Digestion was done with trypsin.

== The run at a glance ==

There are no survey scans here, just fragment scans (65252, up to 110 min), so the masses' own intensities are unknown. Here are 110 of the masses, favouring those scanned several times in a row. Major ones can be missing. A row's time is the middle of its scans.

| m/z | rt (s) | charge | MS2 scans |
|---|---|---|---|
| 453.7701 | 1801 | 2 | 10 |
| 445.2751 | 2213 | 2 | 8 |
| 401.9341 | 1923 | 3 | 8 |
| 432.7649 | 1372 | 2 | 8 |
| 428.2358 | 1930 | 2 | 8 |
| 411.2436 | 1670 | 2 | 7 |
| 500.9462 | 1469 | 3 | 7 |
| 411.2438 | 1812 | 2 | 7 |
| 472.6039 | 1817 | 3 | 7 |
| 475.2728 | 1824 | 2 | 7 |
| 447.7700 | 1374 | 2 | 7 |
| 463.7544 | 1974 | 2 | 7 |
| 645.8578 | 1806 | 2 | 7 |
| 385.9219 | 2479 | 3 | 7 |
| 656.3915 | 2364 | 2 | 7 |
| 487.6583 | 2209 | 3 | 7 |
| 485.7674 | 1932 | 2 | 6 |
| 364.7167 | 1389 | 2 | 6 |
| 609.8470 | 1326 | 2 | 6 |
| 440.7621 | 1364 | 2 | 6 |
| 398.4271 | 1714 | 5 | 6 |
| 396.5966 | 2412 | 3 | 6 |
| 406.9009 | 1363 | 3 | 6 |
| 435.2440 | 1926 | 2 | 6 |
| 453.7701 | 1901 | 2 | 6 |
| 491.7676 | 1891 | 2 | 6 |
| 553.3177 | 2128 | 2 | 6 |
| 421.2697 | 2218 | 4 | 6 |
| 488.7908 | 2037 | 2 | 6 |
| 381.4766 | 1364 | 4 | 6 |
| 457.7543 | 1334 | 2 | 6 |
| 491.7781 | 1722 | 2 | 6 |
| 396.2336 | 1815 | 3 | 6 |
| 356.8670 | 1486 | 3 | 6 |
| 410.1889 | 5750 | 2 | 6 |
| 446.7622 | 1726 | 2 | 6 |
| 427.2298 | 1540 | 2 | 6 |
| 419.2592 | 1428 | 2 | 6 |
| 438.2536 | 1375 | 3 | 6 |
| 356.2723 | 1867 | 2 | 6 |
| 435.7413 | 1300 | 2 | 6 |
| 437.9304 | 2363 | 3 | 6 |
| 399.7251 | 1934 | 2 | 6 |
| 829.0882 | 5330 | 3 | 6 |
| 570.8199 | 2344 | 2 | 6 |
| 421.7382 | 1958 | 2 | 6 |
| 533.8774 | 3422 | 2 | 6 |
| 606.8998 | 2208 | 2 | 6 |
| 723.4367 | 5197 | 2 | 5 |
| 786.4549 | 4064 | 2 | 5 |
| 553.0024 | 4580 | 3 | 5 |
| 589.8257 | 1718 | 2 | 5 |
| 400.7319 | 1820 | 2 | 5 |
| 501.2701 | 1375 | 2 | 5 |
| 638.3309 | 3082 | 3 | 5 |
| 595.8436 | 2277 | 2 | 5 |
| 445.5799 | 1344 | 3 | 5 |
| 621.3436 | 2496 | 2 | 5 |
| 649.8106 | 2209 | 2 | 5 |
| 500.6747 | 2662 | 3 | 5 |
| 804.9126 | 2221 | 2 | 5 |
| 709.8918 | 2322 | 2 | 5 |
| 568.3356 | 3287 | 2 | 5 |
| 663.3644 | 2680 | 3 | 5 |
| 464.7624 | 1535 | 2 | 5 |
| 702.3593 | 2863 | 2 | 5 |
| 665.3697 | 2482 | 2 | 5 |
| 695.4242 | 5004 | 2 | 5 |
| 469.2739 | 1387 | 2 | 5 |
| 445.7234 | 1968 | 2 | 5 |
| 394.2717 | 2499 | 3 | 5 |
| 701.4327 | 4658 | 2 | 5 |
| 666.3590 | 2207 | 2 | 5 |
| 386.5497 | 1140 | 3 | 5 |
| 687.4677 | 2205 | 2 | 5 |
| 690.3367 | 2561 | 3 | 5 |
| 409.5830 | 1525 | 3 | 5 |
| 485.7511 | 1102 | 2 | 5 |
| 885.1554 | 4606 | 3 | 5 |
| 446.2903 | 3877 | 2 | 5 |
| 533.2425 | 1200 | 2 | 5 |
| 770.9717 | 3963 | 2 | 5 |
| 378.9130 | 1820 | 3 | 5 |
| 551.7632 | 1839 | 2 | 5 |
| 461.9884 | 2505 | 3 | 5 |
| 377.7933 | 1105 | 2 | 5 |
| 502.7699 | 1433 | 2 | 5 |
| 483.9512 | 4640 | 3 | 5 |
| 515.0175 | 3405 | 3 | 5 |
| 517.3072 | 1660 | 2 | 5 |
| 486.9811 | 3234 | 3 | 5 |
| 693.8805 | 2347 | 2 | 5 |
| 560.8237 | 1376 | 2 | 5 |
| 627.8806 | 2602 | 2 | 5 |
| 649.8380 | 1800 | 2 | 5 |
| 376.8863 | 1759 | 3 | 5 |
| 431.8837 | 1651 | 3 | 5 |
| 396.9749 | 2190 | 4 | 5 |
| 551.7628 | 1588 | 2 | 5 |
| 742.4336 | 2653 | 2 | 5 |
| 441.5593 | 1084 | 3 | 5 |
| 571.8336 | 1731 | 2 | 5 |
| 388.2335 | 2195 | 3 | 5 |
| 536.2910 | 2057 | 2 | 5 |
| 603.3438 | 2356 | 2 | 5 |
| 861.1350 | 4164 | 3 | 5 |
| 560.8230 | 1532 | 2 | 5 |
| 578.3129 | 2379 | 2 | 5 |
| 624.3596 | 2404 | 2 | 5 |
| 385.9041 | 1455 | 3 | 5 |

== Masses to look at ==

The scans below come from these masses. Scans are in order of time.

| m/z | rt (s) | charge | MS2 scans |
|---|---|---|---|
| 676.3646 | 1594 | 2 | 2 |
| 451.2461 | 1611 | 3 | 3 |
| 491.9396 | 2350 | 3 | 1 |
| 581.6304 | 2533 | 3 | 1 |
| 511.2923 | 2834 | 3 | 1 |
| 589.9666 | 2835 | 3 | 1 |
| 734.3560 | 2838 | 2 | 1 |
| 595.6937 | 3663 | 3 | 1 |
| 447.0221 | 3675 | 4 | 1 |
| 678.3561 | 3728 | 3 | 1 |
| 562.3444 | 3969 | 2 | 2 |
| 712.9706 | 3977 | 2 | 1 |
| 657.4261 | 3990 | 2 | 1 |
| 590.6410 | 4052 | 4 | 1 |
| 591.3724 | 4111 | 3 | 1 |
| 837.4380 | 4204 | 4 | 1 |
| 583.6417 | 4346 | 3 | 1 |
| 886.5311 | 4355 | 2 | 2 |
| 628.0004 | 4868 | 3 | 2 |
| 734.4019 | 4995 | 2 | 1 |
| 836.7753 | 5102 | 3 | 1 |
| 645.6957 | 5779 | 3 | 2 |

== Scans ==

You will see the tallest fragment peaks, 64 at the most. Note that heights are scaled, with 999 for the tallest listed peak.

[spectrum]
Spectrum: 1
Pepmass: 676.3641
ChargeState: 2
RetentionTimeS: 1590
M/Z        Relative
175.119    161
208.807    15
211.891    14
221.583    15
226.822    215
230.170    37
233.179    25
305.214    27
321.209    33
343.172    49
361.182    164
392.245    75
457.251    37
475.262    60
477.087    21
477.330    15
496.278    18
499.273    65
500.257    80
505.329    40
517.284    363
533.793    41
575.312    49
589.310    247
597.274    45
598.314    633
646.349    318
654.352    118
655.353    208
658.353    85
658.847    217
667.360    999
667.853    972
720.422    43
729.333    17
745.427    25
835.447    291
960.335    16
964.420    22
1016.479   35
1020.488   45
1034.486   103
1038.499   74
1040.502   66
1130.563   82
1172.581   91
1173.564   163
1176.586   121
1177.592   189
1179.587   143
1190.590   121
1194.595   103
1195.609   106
Plausible peptides:
1) [TMTpro]-SLTNDRGER (almost certain, 98%)
Peak annotations: 175.12 (y1+); 305.21 (intact tag); 343.17 (y3-H2O+); 361.18 (y3+); 392.25 (b1+); 477.33 (a2+); 496.28 (b6++); 499.27 (y4-H2O+); 500.26 (y4-NH3+); 505.33 (b2+); 517.28 (y4+); 589.31 (b8++); 667.36 (precursor-H2O++); 667.85 (precursor-NH3++); 720.42 (b4+); 729.33 (y6-NH3+); 835.45 (b5+)

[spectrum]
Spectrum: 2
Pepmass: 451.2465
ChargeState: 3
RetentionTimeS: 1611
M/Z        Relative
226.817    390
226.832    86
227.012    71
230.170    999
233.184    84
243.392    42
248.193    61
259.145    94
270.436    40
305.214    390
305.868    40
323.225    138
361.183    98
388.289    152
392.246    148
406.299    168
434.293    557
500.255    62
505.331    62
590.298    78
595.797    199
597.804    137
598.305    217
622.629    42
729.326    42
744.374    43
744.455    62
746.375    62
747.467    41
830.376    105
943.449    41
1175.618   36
Same neutral mass as scan 1, in a different charge state and at about the same time. Shared peaks include scan 1's b1+, b2+ and y3+.
Plausible peptides:
1) [TMTpro]-SLTNDRGER (highly likely, 90%)
Peak annotations: 259.15 (y4++); 305.21 (intact tag); 361.18 (y3+); 392.25 (b1+); 500.26 (y4-NH3+); 505.33 (b2+); 729.33 (y6-NH3+); 830.38 (y7-NH3+); 943.45 (y8-NH3+)

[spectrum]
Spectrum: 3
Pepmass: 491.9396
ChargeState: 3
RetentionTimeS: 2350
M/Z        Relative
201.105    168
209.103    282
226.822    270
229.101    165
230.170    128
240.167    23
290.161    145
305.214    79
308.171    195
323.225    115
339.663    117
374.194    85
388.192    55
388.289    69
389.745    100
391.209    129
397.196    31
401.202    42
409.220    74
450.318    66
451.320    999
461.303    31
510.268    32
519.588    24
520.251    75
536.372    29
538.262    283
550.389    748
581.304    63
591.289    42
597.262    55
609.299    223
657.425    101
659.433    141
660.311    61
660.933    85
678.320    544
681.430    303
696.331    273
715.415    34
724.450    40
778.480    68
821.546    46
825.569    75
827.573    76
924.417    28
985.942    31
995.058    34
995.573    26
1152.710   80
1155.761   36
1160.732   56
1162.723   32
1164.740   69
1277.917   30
Plausible peptides:
1) HAVTEASPMVK[TMTpro] (almost certain, 99%)
Peak annotations: 201.11 (internal-PM-CO); 209.10 (b2+); 229.10 (internal-PM); 290.16 (b3-H2O+); 305.21 (intact tag); 308.17 (b3+); 339.66 (b7-H2O++); 388.19 (b8-H2O++); 389.75 (y4++); 391.21 (b4-H2O+); 397.20 (b8++); 401.20 (internal-AVTE); 409.22 (b4+); 451.32 (y1+); 510.27 (a5+); 520.25 (b5-H2O+); 538.26 (b5+); 550.39 (y2+); 581.30 (a6+); 591.29 (b6-H2O+); 609.30 (b6+); 678.32 (b7-H2O+); 681.43 (y3+); 696.33 (b7+); 778.48 (y4+); 924.42 (b9+)

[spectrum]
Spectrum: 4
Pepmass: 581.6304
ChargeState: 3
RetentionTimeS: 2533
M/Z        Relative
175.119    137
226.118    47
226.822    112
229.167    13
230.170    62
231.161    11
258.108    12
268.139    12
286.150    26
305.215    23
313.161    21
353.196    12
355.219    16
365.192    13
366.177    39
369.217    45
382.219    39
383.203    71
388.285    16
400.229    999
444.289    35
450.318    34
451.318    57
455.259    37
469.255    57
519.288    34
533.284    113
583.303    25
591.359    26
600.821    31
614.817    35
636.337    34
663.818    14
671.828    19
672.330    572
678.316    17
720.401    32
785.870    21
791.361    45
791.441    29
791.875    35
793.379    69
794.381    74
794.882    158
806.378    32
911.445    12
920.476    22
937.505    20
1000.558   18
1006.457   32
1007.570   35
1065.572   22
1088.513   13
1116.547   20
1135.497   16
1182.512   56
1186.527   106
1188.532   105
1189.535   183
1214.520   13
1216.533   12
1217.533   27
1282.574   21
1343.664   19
Plausible peptides:
1) [TMTpro]-RFEAEQYDPQR (almost certain, 99%)
Peak annotations: 175.12 (y1+); 226.12 (internal-PQ); 231.16 (b1++); 258.11 (internal-EQ); 286.15 (y2-NH3+); 305.22 (intact tag); 369.22 (b3++); 382.22 (y3-H2O+); 383.20 (y3-NH3+); 400.23 (y3+); 469.26 (b5++); 533.28 (b6++); 591.36 (b2-NH3+); 614.82 (b7++); 663.82 (b8-NH3++); 672.33 (b8++); 678.32 (y5+); 720.40 (b3-NH3+); 791.44 (b4-NH3+); 806.38 (y6+); 920.48 (b5-NH3+); 937.51 (b5+); 1006.46 (y8+); 1065.57 (b6+); 1135.50 (y9+); 1282.57 (y10+); 1343.66 (b8+)

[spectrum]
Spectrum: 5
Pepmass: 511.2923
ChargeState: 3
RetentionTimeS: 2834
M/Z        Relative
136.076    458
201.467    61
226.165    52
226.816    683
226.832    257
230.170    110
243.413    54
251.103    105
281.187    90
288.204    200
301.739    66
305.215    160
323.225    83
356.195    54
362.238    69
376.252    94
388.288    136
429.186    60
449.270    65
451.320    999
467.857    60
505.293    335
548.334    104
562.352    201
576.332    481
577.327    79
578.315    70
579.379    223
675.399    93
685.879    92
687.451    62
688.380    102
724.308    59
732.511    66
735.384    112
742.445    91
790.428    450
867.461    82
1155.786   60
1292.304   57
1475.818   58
Plausible peptides:
1) [TMTpro]-AEAVDYQK[TMTpro] (almost certain, 99%)
Peak annotations: 136.08 (immonium Y); 226.17 (y1++); 305.22 (intact tag); 376.25 (b1+); 451.32 (y1+); 505.29 (b2+); 548.33 (a3+); 562.35 (y2-NH3+); 576.33 (b3+); 579.38 (y2+); 675.40 (b4+); 742.45 (y3+); 790.43 (b5+)

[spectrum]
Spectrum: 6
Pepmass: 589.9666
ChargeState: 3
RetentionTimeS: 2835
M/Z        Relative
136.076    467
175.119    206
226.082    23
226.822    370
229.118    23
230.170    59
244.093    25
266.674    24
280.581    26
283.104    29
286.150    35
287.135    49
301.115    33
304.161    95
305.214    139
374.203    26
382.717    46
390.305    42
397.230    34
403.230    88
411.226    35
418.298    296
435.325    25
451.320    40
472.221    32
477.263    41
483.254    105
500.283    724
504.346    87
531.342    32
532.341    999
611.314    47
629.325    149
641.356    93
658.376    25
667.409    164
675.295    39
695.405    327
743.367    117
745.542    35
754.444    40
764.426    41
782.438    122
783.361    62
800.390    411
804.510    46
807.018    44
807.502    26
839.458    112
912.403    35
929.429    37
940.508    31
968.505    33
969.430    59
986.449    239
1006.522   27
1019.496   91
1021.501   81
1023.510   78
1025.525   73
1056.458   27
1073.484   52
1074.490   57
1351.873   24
Plausible peptides:
1) [TMTpro]-LNYSGEGNEPVER (almost certain, 99%)
Peak annotations: 136.08 (immonium Y); 175.12 (y1+); 226.08 (internal-NE-H2O); 229.12 (internal-VE); 244.09 (internal-NE); 283.10 (internal-EGN-H2O); 286.15 (y2-H2O+); 287.14 (y2-NH3+); 301.12 (internal-EGN); 304.16 (y2+); 305.21 (intact tag); 390.31 (a1+); 403.23 (y3+); 418.30 (b1+); 483.25 (y4-NH3+); 500.28 (y4+); 504.35 (a2+); 532.34 (b2+); 611.31 (y5-H2O+); 629.33 (y5+); 667.41 (a3+); 695.41 (b3+); 743.37 (y6+); 754.44 (a4+); 764.43 (b4-H2O+); 782.44 (b4+); 783.36 (y7-NH3+); 800.39 (y7+); 839.46 (b5+); 912.40 (y8-NH3+); 929.43 (y8+); 940.51 (a6+); 968.51 (b6+); 969.43 (y9-NH3+); 986.45 (y9+); 1025.53 (b7+); 1056.46 (y10-NH3+); 1073.48 (y10+); 1074.49 (y10+ isotope)

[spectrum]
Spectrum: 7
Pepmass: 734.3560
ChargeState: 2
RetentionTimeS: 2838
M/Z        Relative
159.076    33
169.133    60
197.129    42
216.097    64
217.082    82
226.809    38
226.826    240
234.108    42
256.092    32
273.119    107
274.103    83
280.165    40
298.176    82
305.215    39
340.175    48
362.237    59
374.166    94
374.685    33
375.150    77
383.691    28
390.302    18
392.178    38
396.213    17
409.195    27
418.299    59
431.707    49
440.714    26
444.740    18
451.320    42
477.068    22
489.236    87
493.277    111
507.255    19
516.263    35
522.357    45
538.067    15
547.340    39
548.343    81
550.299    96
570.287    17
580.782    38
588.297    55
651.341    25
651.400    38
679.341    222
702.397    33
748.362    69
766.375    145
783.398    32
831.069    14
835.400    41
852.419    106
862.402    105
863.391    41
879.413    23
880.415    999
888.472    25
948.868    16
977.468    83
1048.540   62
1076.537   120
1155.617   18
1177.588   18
Plausible peptides:
1) [TMTpro]-GMGESNPVTGNT (almost certain, 99%)
Peak annotations: 159.08 (internal-TG); 169.13 (internal-PV-CO); 197.13 (internal-PV); 216.10 (y2-H2O+); 217.08 (y2-NH3+); 234.11 (y2+); 273.12 (y3-H2O+); 274.10 (y3-NH3+); 280.17 (internal-PVT-H2O); 298.18 (internal-PVT); 305.22 (intact tag); 362.24 (b1+); 374.17 (y4-H2O+); 375.15 (y4-NH3+); 392.18 (y4+); 493.28 (b2+); 550.30 (b3+); 570.29 (y6-H2O+); 588.30 (y6+); 679.34 (b4+); 748.36 (b5-H2O+); 766.38 (b5+); 852.42 (a6+); 862.40 (b6-H2O+); 863.39 (b6-NH3+); 880.42 (b6+); 977.47 (b7+); 1048.54 (a8+); 1076.54 (b8+); 1177.59 (b9+)

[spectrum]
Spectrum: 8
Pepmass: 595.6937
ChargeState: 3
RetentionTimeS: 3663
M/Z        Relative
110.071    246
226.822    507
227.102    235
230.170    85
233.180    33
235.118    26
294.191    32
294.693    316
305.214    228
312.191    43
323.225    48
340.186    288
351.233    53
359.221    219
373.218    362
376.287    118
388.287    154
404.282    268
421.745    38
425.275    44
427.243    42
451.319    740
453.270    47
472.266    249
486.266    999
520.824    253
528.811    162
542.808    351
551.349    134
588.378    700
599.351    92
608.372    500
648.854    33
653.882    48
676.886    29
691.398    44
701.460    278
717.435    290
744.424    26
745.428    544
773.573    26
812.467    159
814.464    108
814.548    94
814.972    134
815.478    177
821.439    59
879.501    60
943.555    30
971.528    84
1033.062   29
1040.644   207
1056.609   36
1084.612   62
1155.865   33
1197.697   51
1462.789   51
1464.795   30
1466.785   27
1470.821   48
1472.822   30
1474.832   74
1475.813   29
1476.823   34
Plausible peptides:
1) [TMTpro]-VFGHPELLHK[TMTpro] (almost certain, 99%)
Peak annotations: 110.07 (immonium H); 227.10 (internal-PE); 235.12 (internal-HP); 294.69 (y2++); 305.21 (intact tag); 340.19 (internal-PEL); 351.23 (y3++); 373.22 (b4++); 376.29 (a1+); 404.28 (b1+); 421.75 (b5++); 451.32 (y1+); 453.27 (internal-PELL); 486.27 (b6++); 520.82 (y6++); 542.81 (b7++); 551.35 (b2+); 588.38 (y2+); 599.35 (b8++); 608.37 (b3+); 691.40 (y9++); 701.46 (y3+); 717.44 (a4+); 745.43 (b4+); 814.55 (y4+); 971.53 (b6+); 1040.64 (y6+); 1056.61 (a7+); 1084.61 (b7+); 1197.70 (b8+)

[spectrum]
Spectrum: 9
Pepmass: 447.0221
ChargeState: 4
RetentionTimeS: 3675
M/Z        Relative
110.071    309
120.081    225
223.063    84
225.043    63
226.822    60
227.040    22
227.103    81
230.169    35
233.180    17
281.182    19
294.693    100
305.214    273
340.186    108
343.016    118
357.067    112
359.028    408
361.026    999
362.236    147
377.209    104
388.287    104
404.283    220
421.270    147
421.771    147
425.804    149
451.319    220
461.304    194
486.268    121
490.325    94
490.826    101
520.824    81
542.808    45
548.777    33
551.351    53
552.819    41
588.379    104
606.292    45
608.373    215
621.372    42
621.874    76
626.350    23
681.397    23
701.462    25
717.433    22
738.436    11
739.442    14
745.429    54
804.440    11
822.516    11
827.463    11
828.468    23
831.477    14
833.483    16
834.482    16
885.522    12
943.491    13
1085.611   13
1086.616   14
Same neutral mass as scan 8, at another charge and at about the same time. The peaks in common include scan 8's b4+, b6++, b7++, y1+, y2+, y2++, y3+ and y6++.
Plausible peptides:
1) [TMTpro]-VFGHPELLHK[TMTpro] (almost certain, 99%)
Peak annotations: 110.07 (immonium H); 120.08 (immonium F); 294.69 (y2++); 305.21 (intact tag); 340.19 (internal-PEL); 404.28 (b1+); 451.32 (y1+); 486.27 (b6++); 520.82 (y6++); 542.81 (b7++); 551.35 (b2+); 588.38 (y2+); 608.37 (b3+); 701.46 (y3+); 717.43 (a4+); 745.43 (b4+)

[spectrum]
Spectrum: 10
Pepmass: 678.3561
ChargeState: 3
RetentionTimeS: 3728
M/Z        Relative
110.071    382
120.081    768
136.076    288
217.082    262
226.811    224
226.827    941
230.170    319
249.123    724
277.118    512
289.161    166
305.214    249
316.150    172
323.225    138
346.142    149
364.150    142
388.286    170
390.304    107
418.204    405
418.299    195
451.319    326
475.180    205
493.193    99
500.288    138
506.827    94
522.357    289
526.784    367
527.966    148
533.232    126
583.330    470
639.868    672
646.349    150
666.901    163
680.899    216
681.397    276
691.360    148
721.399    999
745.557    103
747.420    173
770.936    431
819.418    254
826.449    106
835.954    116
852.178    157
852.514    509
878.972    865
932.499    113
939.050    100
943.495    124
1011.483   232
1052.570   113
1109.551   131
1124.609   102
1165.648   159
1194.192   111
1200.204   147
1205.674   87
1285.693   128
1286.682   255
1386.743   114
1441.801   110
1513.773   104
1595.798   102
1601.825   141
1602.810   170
Plausible peptides:
1) FESEVYILSK[TMTpro]DEGGR (almost certain, 99%)
Peak annotations: 120.08 (immonium F); 136.08 (immonium Y); 217.08 (internal-ES); 249.12 (a2+); 277.12 (b2+); 289.16 (y3+); 305.21 (intact tag); 316.15 (internal-SEV); 346.14 (b3-H2O+); 364.15 (b3+); 418.20 (y4+); 475.18 (b4-H2O+); 493.19 (b4+); 526.78 (y7++); 533.23 (y5+); 583.33 (y8++); 639.87 (y9++); 721.40 (y10++); 770.94 (y11++); 826.45 (y12-H2O++); 878.97 (y13++); 943.50 (y14++); 1052.57 (y7+); 1165.65 (y8+); 1441.80 (y10+)

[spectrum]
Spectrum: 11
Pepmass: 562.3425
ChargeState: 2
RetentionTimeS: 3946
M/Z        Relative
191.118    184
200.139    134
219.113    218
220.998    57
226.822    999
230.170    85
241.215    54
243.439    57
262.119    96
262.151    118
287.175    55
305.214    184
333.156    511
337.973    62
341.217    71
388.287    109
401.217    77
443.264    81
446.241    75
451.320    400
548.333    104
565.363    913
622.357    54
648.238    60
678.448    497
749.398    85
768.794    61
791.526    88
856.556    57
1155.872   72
Plausible peptides:
1) AFNLLNK[TMTpro] (almost certain, 99%)
Peak annotations: 191.12 (a2+); 219.11 (b2+); 262.12 (internal-FN); 305.21 (intact tag); 333.16 (b3+); 341.22 (internal-NLL); 446.24 (b4+); 451.32 (y1+); 548.33 (y2-NH3+); 565.36 (y2+); 678.45 (y3+); 791.53 (y4+)

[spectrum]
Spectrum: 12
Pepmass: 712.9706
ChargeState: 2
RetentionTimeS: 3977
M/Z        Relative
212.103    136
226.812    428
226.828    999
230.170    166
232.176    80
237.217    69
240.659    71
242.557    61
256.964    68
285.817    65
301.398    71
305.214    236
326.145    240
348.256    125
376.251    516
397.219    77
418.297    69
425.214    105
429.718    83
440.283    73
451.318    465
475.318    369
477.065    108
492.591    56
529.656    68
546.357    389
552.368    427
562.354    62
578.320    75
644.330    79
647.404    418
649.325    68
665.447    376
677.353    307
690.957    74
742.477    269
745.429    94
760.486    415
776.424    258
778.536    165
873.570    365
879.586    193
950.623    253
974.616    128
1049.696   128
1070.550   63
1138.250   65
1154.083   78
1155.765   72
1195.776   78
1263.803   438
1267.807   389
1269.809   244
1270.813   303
Plausible peptides:
1) [TMTpro]-AVATIITK[TMTpro] (almost certain, 99%)
Peak annotations: 305.21 (intact tag); 348.26 (a1+); 376.25 (b1+); 451.32 (y1+); 475.32 (b2+); 546.36 (b3+); 552.37 (y2+); 647.40 (b4+); 665.45 (y3+); 742.48 (b5-H2O+); 760.49 (b5+); 778.54 (y4+); 873.57 (b6+); 879.59 (y5+); 950.62 (y6+); 974.62 (b7+); 1049.70 (y7+)

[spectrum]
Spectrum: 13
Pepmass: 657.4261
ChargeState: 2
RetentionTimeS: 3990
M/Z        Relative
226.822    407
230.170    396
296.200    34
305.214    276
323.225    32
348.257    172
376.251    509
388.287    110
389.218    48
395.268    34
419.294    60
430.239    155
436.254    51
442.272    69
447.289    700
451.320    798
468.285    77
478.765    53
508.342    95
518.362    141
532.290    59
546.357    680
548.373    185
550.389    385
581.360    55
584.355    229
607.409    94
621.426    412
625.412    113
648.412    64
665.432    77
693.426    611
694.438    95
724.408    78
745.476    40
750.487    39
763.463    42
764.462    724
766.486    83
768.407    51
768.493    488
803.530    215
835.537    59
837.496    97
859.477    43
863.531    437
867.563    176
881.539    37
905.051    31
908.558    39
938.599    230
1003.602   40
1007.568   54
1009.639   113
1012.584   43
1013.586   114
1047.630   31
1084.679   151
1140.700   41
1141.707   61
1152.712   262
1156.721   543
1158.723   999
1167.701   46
Plausible peptides:
1) [TMTpro]-AAVFAVK[TMTpro] (almost certain, 99%)
Peak annotations: 305.21 (intact tag); 348.26 (a1+); 376.25 (b1+); 389.22 (internal-AVFA); 419.29 (a2+); 447.29 (b2+); 451.32 (y1+); 518.36 (a3+); 546.36 (b3+); 550.39 (y2+); 621.43 (y3+); 665.43 (a4+); 693.43 (b4+); 750.49 (y4-H2O+); 764.46 (b5+); 768.49 (y4+); 835.54 (a6+); 863.53 (b6+); 867.56 (y5+); 938.60 (y6+)

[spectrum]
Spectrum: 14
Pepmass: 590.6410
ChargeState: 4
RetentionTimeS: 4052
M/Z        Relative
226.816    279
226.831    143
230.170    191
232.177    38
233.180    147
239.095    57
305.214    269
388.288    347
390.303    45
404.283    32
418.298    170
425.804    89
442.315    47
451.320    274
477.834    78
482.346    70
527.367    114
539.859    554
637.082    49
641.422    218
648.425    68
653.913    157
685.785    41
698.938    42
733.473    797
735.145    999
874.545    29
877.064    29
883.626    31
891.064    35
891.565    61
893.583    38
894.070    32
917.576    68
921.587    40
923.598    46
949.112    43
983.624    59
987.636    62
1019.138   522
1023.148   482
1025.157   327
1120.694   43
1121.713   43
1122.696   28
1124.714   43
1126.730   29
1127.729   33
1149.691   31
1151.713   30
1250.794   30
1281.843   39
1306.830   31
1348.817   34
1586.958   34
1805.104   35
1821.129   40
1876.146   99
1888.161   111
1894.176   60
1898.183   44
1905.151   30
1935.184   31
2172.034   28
Plausible peptides:
1) [TMTpro]-LK[TMTpro]LDVEVAK[TMTpro]K[TMTpro] (almost certain, 99%)
Peak annotations: 305.21 (intact tag); 390.30 (a1+); 418.30 (b1+); 425.80 (b2++); 442.32 (y2++); 451.32 (y1+); 477.83 (y3++); 482.35 (b3++); 527.37 (y4++); 539.86 (b4++); 637.08 (b9+++); 641.42 (y6++); 653.91 (b6++); 698.94 (y7++); 883.63 (y2+); 1281.84 (y6+); 1306.83 (b6+)

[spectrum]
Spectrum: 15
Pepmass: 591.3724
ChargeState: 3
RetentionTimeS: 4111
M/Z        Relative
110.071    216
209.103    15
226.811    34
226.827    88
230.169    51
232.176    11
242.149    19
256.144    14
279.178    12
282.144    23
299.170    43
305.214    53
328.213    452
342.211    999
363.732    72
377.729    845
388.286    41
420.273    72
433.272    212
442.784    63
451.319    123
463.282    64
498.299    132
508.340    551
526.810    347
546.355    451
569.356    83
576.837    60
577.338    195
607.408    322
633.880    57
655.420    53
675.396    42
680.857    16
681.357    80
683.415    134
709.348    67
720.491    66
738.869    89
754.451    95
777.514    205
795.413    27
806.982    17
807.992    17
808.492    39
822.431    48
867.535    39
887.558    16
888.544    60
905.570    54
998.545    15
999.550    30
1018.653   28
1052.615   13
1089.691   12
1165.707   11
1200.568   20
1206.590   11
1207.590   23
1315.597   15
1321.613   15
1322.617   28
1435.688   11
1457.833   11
Plausible peptides:
1) [TMTpro]-QLHALQGLVGK[TMTpro] (almost certain, 99%)
Peak annotations: 110.07 (immonium H); 209.10 (internal-HA); 242.15 (internal-LQ); 299.17 (internal-LQG); 305.21 (intact tag); 342.21 (b3++); 377.73 (b4++); 433.27 (b1+); 451.32 (y1+); 498.30 (b6++); 508.34 (y2+); 526.81 (b7++); 546.36 (b2+); 607.41 (y3+); 655.42 (a3+); 683.42 (b3+); 720.49 (y4+); 754.45 (b4+); 777.51 (y5+); 867.54 (b5+); 888.54 (y6-NH3+); 905.57 (y6+); 1018.65 (y7+); 1052.62 (b7+); 1089.69 (y8+); 1165.71 (b8+)

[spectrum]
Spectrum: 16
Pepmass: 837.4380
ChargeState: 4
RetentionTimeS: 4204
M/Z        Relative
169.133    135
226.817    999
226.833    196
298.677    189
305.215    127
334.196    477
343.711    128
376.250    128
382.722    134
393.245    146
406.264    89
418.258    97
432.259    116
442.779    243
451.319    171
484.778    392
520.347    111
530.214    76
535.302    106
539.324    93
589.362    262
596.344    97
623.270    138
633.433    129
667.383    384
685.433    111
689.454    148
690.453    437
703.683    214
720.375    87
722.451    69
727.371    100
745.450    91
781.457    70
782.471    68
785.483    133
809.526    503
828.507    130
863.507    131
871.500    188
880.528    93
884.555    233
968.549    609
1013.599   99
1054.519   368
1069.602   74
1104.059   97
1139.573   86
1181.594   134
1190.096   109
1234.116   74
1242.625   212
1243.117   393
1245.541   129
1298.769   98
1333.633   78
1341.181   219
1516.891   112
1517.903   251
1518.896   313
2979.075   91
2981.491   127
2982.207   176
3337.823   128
Plausible peptides:
1) [TMTpro]-PHGAPVPENFRLEEDDVATPGEGQVLLR (highly likely, 90%)
Peak annotations: 298.68 (b3++); 305.22 (intact tag); 334.20 (b4++); 382.72 (b5++); 432.26 (b6++); 484.78 (y9++); 535.30 (y10++); 539.32 (b2+); 596.34 (b3+); 667.38 (b4+); 685.43 (y6+); 863.51 (b6+); 871.50 (y8+); 968.55 (y9+); 1054.52 (b16++); 1069.60 (y10+); 1104.06 (b17++); 1139.57 (b18++); 1181.59 (b19-NH3++); 1190.10 (b19++); 1234.12 (y22-NH3++); 1242.63 (y22++); 1243.12 (y22++ isotope)

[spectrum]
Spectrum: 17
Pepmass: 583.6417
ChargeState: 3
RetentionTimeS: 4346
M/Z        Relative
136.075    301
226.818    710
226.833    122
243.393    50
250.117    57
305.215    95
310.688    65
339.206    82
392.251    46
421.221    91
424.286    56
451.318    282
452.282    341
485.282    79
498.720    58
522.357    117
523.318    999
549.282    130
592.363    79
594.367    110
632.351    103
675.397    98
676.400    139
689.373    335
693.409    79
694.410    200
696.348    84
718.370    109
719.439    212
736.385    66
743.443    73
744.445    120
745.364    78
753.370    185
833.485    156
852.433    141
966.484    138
Plausible peptides:
1) [TMTpro]-FAPVNYGFQM[Oxidation]VR (almost certain, 99%)
Peak annotations: 136.08 (immonium Y); 305.22 (intact tag); 421.22 (y3+); 424.29 (a1+); 452.28 (b1+); 485.28 (y4-CH4SO+); 523.32 (b2+); 549.28 (y4+); 632.35 (y5-CH4SO+); 689.37 (y6-CH4SO+); 696.35 (y5+); 719.44 (b4+); 753.37 (y6+); 833.49 (b5+); 852.43 (y7-CH4SO+); 966.48 (y8-CH4SO+)

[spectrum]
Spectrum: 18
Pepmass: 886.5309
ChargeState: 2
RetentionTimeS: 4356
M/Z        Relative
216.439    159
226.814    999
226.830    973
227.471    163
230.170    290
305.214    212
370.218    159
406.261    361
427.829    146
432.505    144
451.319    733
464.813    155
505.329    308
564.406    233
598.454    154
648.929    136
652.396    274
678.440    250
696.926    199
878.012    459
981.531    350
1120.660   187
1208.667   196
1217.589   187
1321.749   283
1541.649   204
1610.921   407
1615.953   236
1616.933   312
Plausible peptides:
1) [TMTpro]-TVFSQNLNLK[TMTpro] (almost certain, 99%)
Peak annotations: 305.21 (intact tag); 406.26 (b1+); 451.32 (y1+); 505.33 (b2+); 564.41 (y2+); 652.40 (b3+); 678.44 (y3+); 878.01 (precursor-NH3++); 981.53 (b6+); 1120.66 (y7+); 1208.67 (b8+); 1321.75 (b9+)

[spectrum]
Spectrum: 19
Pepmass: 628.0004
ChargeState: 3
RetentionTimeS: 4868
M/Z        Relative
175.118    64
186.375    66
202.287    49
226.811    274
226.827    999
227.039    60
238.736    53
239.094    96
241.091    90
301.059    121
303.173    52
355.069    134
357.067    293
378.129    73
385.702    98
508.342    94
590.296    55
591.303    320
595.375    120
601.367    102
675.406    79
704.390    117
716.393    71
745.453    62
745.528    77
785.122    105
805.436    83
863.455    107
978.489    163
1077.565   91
Plausible peptides:
1) [TMTpro]-DGNITVDFDDVVIR (almost certain, 99%)
Peak annotations: 175.12 (y1+); 378.13 (internal-DFD); 591.30 (b3+); 601.37 (y5+); 704.39 (b4+); 716.39 (y6+); 805.44 (b5+); 863.46 (y7+); 978.49 (y8+); 1077.57 (y9+)

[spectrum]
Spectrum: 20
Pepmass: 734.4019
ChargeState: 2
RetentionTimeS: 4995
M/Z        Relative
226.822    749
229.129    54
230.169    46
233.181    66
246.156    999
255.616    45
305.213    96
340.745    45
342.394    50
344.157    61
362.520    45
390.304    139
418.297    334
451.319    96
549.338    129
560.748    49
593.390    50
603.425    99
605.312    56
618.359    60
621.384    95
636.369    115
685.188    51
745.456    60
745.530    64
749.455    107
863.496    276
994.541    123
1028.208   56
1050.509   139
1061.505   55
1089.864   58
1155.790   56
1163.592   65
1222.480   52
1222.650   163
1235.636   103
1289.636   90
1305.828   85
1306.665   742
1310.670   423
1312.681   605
Plausible peptides:
1) [TMTpro]-LMSLNMLDAR (almost certain, 99%)
Peak annotations: 229.13 (y2-NH3+); 246.16 (y2+); 305.21 (intact tag); 344.16 (y3-NH3+); 390.30 (a1+); 418.30 (b1+); 549.34 (b2+); 605.31 (y5+); 618.36 (b3-H2O+); 636.37 (b3+); 749.46 (b4+); 863.50 (b5+); 994.54 (b6+); 1050.51 (y9+); 1222.65 (b8+)

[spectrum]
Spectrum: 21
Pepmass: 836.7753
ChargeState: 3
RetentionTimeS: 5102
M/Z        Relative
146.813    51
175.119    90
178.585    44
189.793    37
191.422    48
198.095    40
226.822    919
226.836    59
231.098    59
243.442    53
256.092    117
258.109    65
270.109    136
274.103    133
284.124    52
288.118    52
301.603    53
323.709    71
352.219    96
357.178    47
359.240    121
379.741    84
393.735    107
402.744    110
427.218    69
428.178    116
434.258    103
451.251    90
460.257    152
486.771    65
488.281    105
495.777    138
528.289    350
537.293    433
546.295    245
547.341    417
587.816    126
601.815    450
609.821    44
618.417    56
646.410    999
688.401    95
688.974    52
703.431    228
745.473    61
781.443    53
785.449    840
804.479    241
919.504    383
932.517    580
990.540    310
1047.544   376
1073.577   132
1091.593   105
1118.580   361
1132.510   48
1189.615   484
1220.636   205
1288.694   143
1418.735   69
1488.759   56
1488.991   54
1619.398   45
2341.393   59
Plausible peptides:
1) [TMTpro]-ELVGTDATEVAADFPTVEALR (almost certain, 99%)
Peak annotations: 175.12 (y1+); 231.10 (internal-TE); 256.09 (internal-GTD-H2O); 258.11 (internal-AAD); 270.11 (internal-TDA-H2O); 274.10 (internal-GTD); 288.12 (internal-TDA); 357.18 (internal-VAAD); 359.24 (y3+); 427.22 (internal-PTVE); 434.26 (b1+); 488.28 (y4+); 547.34 (b2+); 618.42 (a3+); 646.41 (b3+); 688.40 (y6+); 703.43 (b4+); 785.45 (y7+); 804.48 (b5+); 919.50 (b6+); 932.52 (y8+); 990.54 (b7+); 1047.54 (y9+); 1073.58 (b8-H2O+); 1091.59 (b8+); 1118.58 (y10+); 1189.62 (y11+); 1220.64 (b9+); 1288.69 (y12+)

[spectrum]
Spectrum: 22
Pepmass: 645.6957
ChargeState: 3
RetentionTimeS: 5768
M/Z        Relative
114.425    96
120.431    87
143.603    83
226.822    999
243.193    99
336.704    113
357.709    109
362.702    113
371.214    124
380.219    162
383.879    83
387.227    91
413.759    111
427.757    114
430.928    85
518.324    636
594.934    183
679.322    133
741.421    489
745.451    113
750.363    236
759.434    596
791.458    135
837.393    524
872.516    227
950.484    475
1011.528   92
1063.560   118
Plausible peptides:
1) [TMTpro]-VNPGSIILSAEMMLR (almost certain, 99%)
Peak annotations: 518.32 (b2+); 679.32 (y5+); 741.42 (b5-H2O+); 750.36 (y6+); 759.43 (b5+); 837.39 (y7+); 872.52 (b6+); 950.48 (y8+); 1063.56 (y9+)

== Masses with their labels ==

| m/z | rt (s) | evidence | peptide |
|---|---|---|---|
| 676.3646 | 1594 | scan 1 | [TMTpro]-SLTNDRGER |
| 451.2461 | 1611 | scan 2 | [TMTpro]-SLTNDRGER |
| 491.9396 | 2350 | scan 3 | HAVTEASPMVK[TMTpro] |
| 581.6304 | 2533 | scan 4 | [TMTpro]-RFEAEQYDPQR |
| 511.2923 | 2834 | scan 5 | [TMTpro]-AEAVDYQK[TMTpro] |
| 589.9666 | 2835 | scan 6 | [TMTpro]-LNYSGEGNEPVER |
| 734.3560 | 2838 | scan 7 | [TMTpro]-GMGESNPVTGNT |
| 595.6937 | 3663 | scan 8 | [TMTpro]-VFGHPELLHK[TMTpro] |
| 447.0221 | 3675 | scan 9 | [TMTpro]-VFGHPELLHK[TMTpro] |
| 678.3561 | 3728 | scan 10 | FESEVYILSK[TMTpro]DEGGR |
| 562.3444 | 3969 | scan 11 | AFNLLNK[TMTpro] |
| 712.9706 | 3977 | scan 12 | [TMTpro]-AVATIITK[TMTpro] |
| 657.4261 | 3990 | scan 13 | [TMTpro]-AAVFAVK[TMTpro] |
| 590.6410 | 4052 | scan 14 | [TMTpro]-LK[TMTpro]LDVEVAK[TMTpro]K[TMTpro] |
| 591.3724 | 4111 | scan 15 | [TMTpro]-QLHALQGLVGK[TMTpro] |
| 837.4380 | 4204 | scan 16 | [TMTpro]-PHGAPVPENFRLEEDDVATPGEGQVLLR |
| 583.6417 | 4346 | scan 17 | [TMTpro]-FAPVNYGFQM[Oxidation]VR |
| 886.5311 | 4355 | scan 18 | [TMTpro]-TVFSQNLNLK[TMTpro] |
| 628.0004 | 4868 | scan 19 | [TMTpro]-DGNITVDFDDVVIR |
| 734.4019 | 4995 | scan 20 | [TMTpro]-LMSLNMLDAR |
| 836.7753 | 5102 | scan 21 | [TMTpro]-ELVGTDATEVAADFPTVEALR |
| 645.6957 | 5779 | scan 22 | [TMTpro]-VNPGSIILSAEMMLR |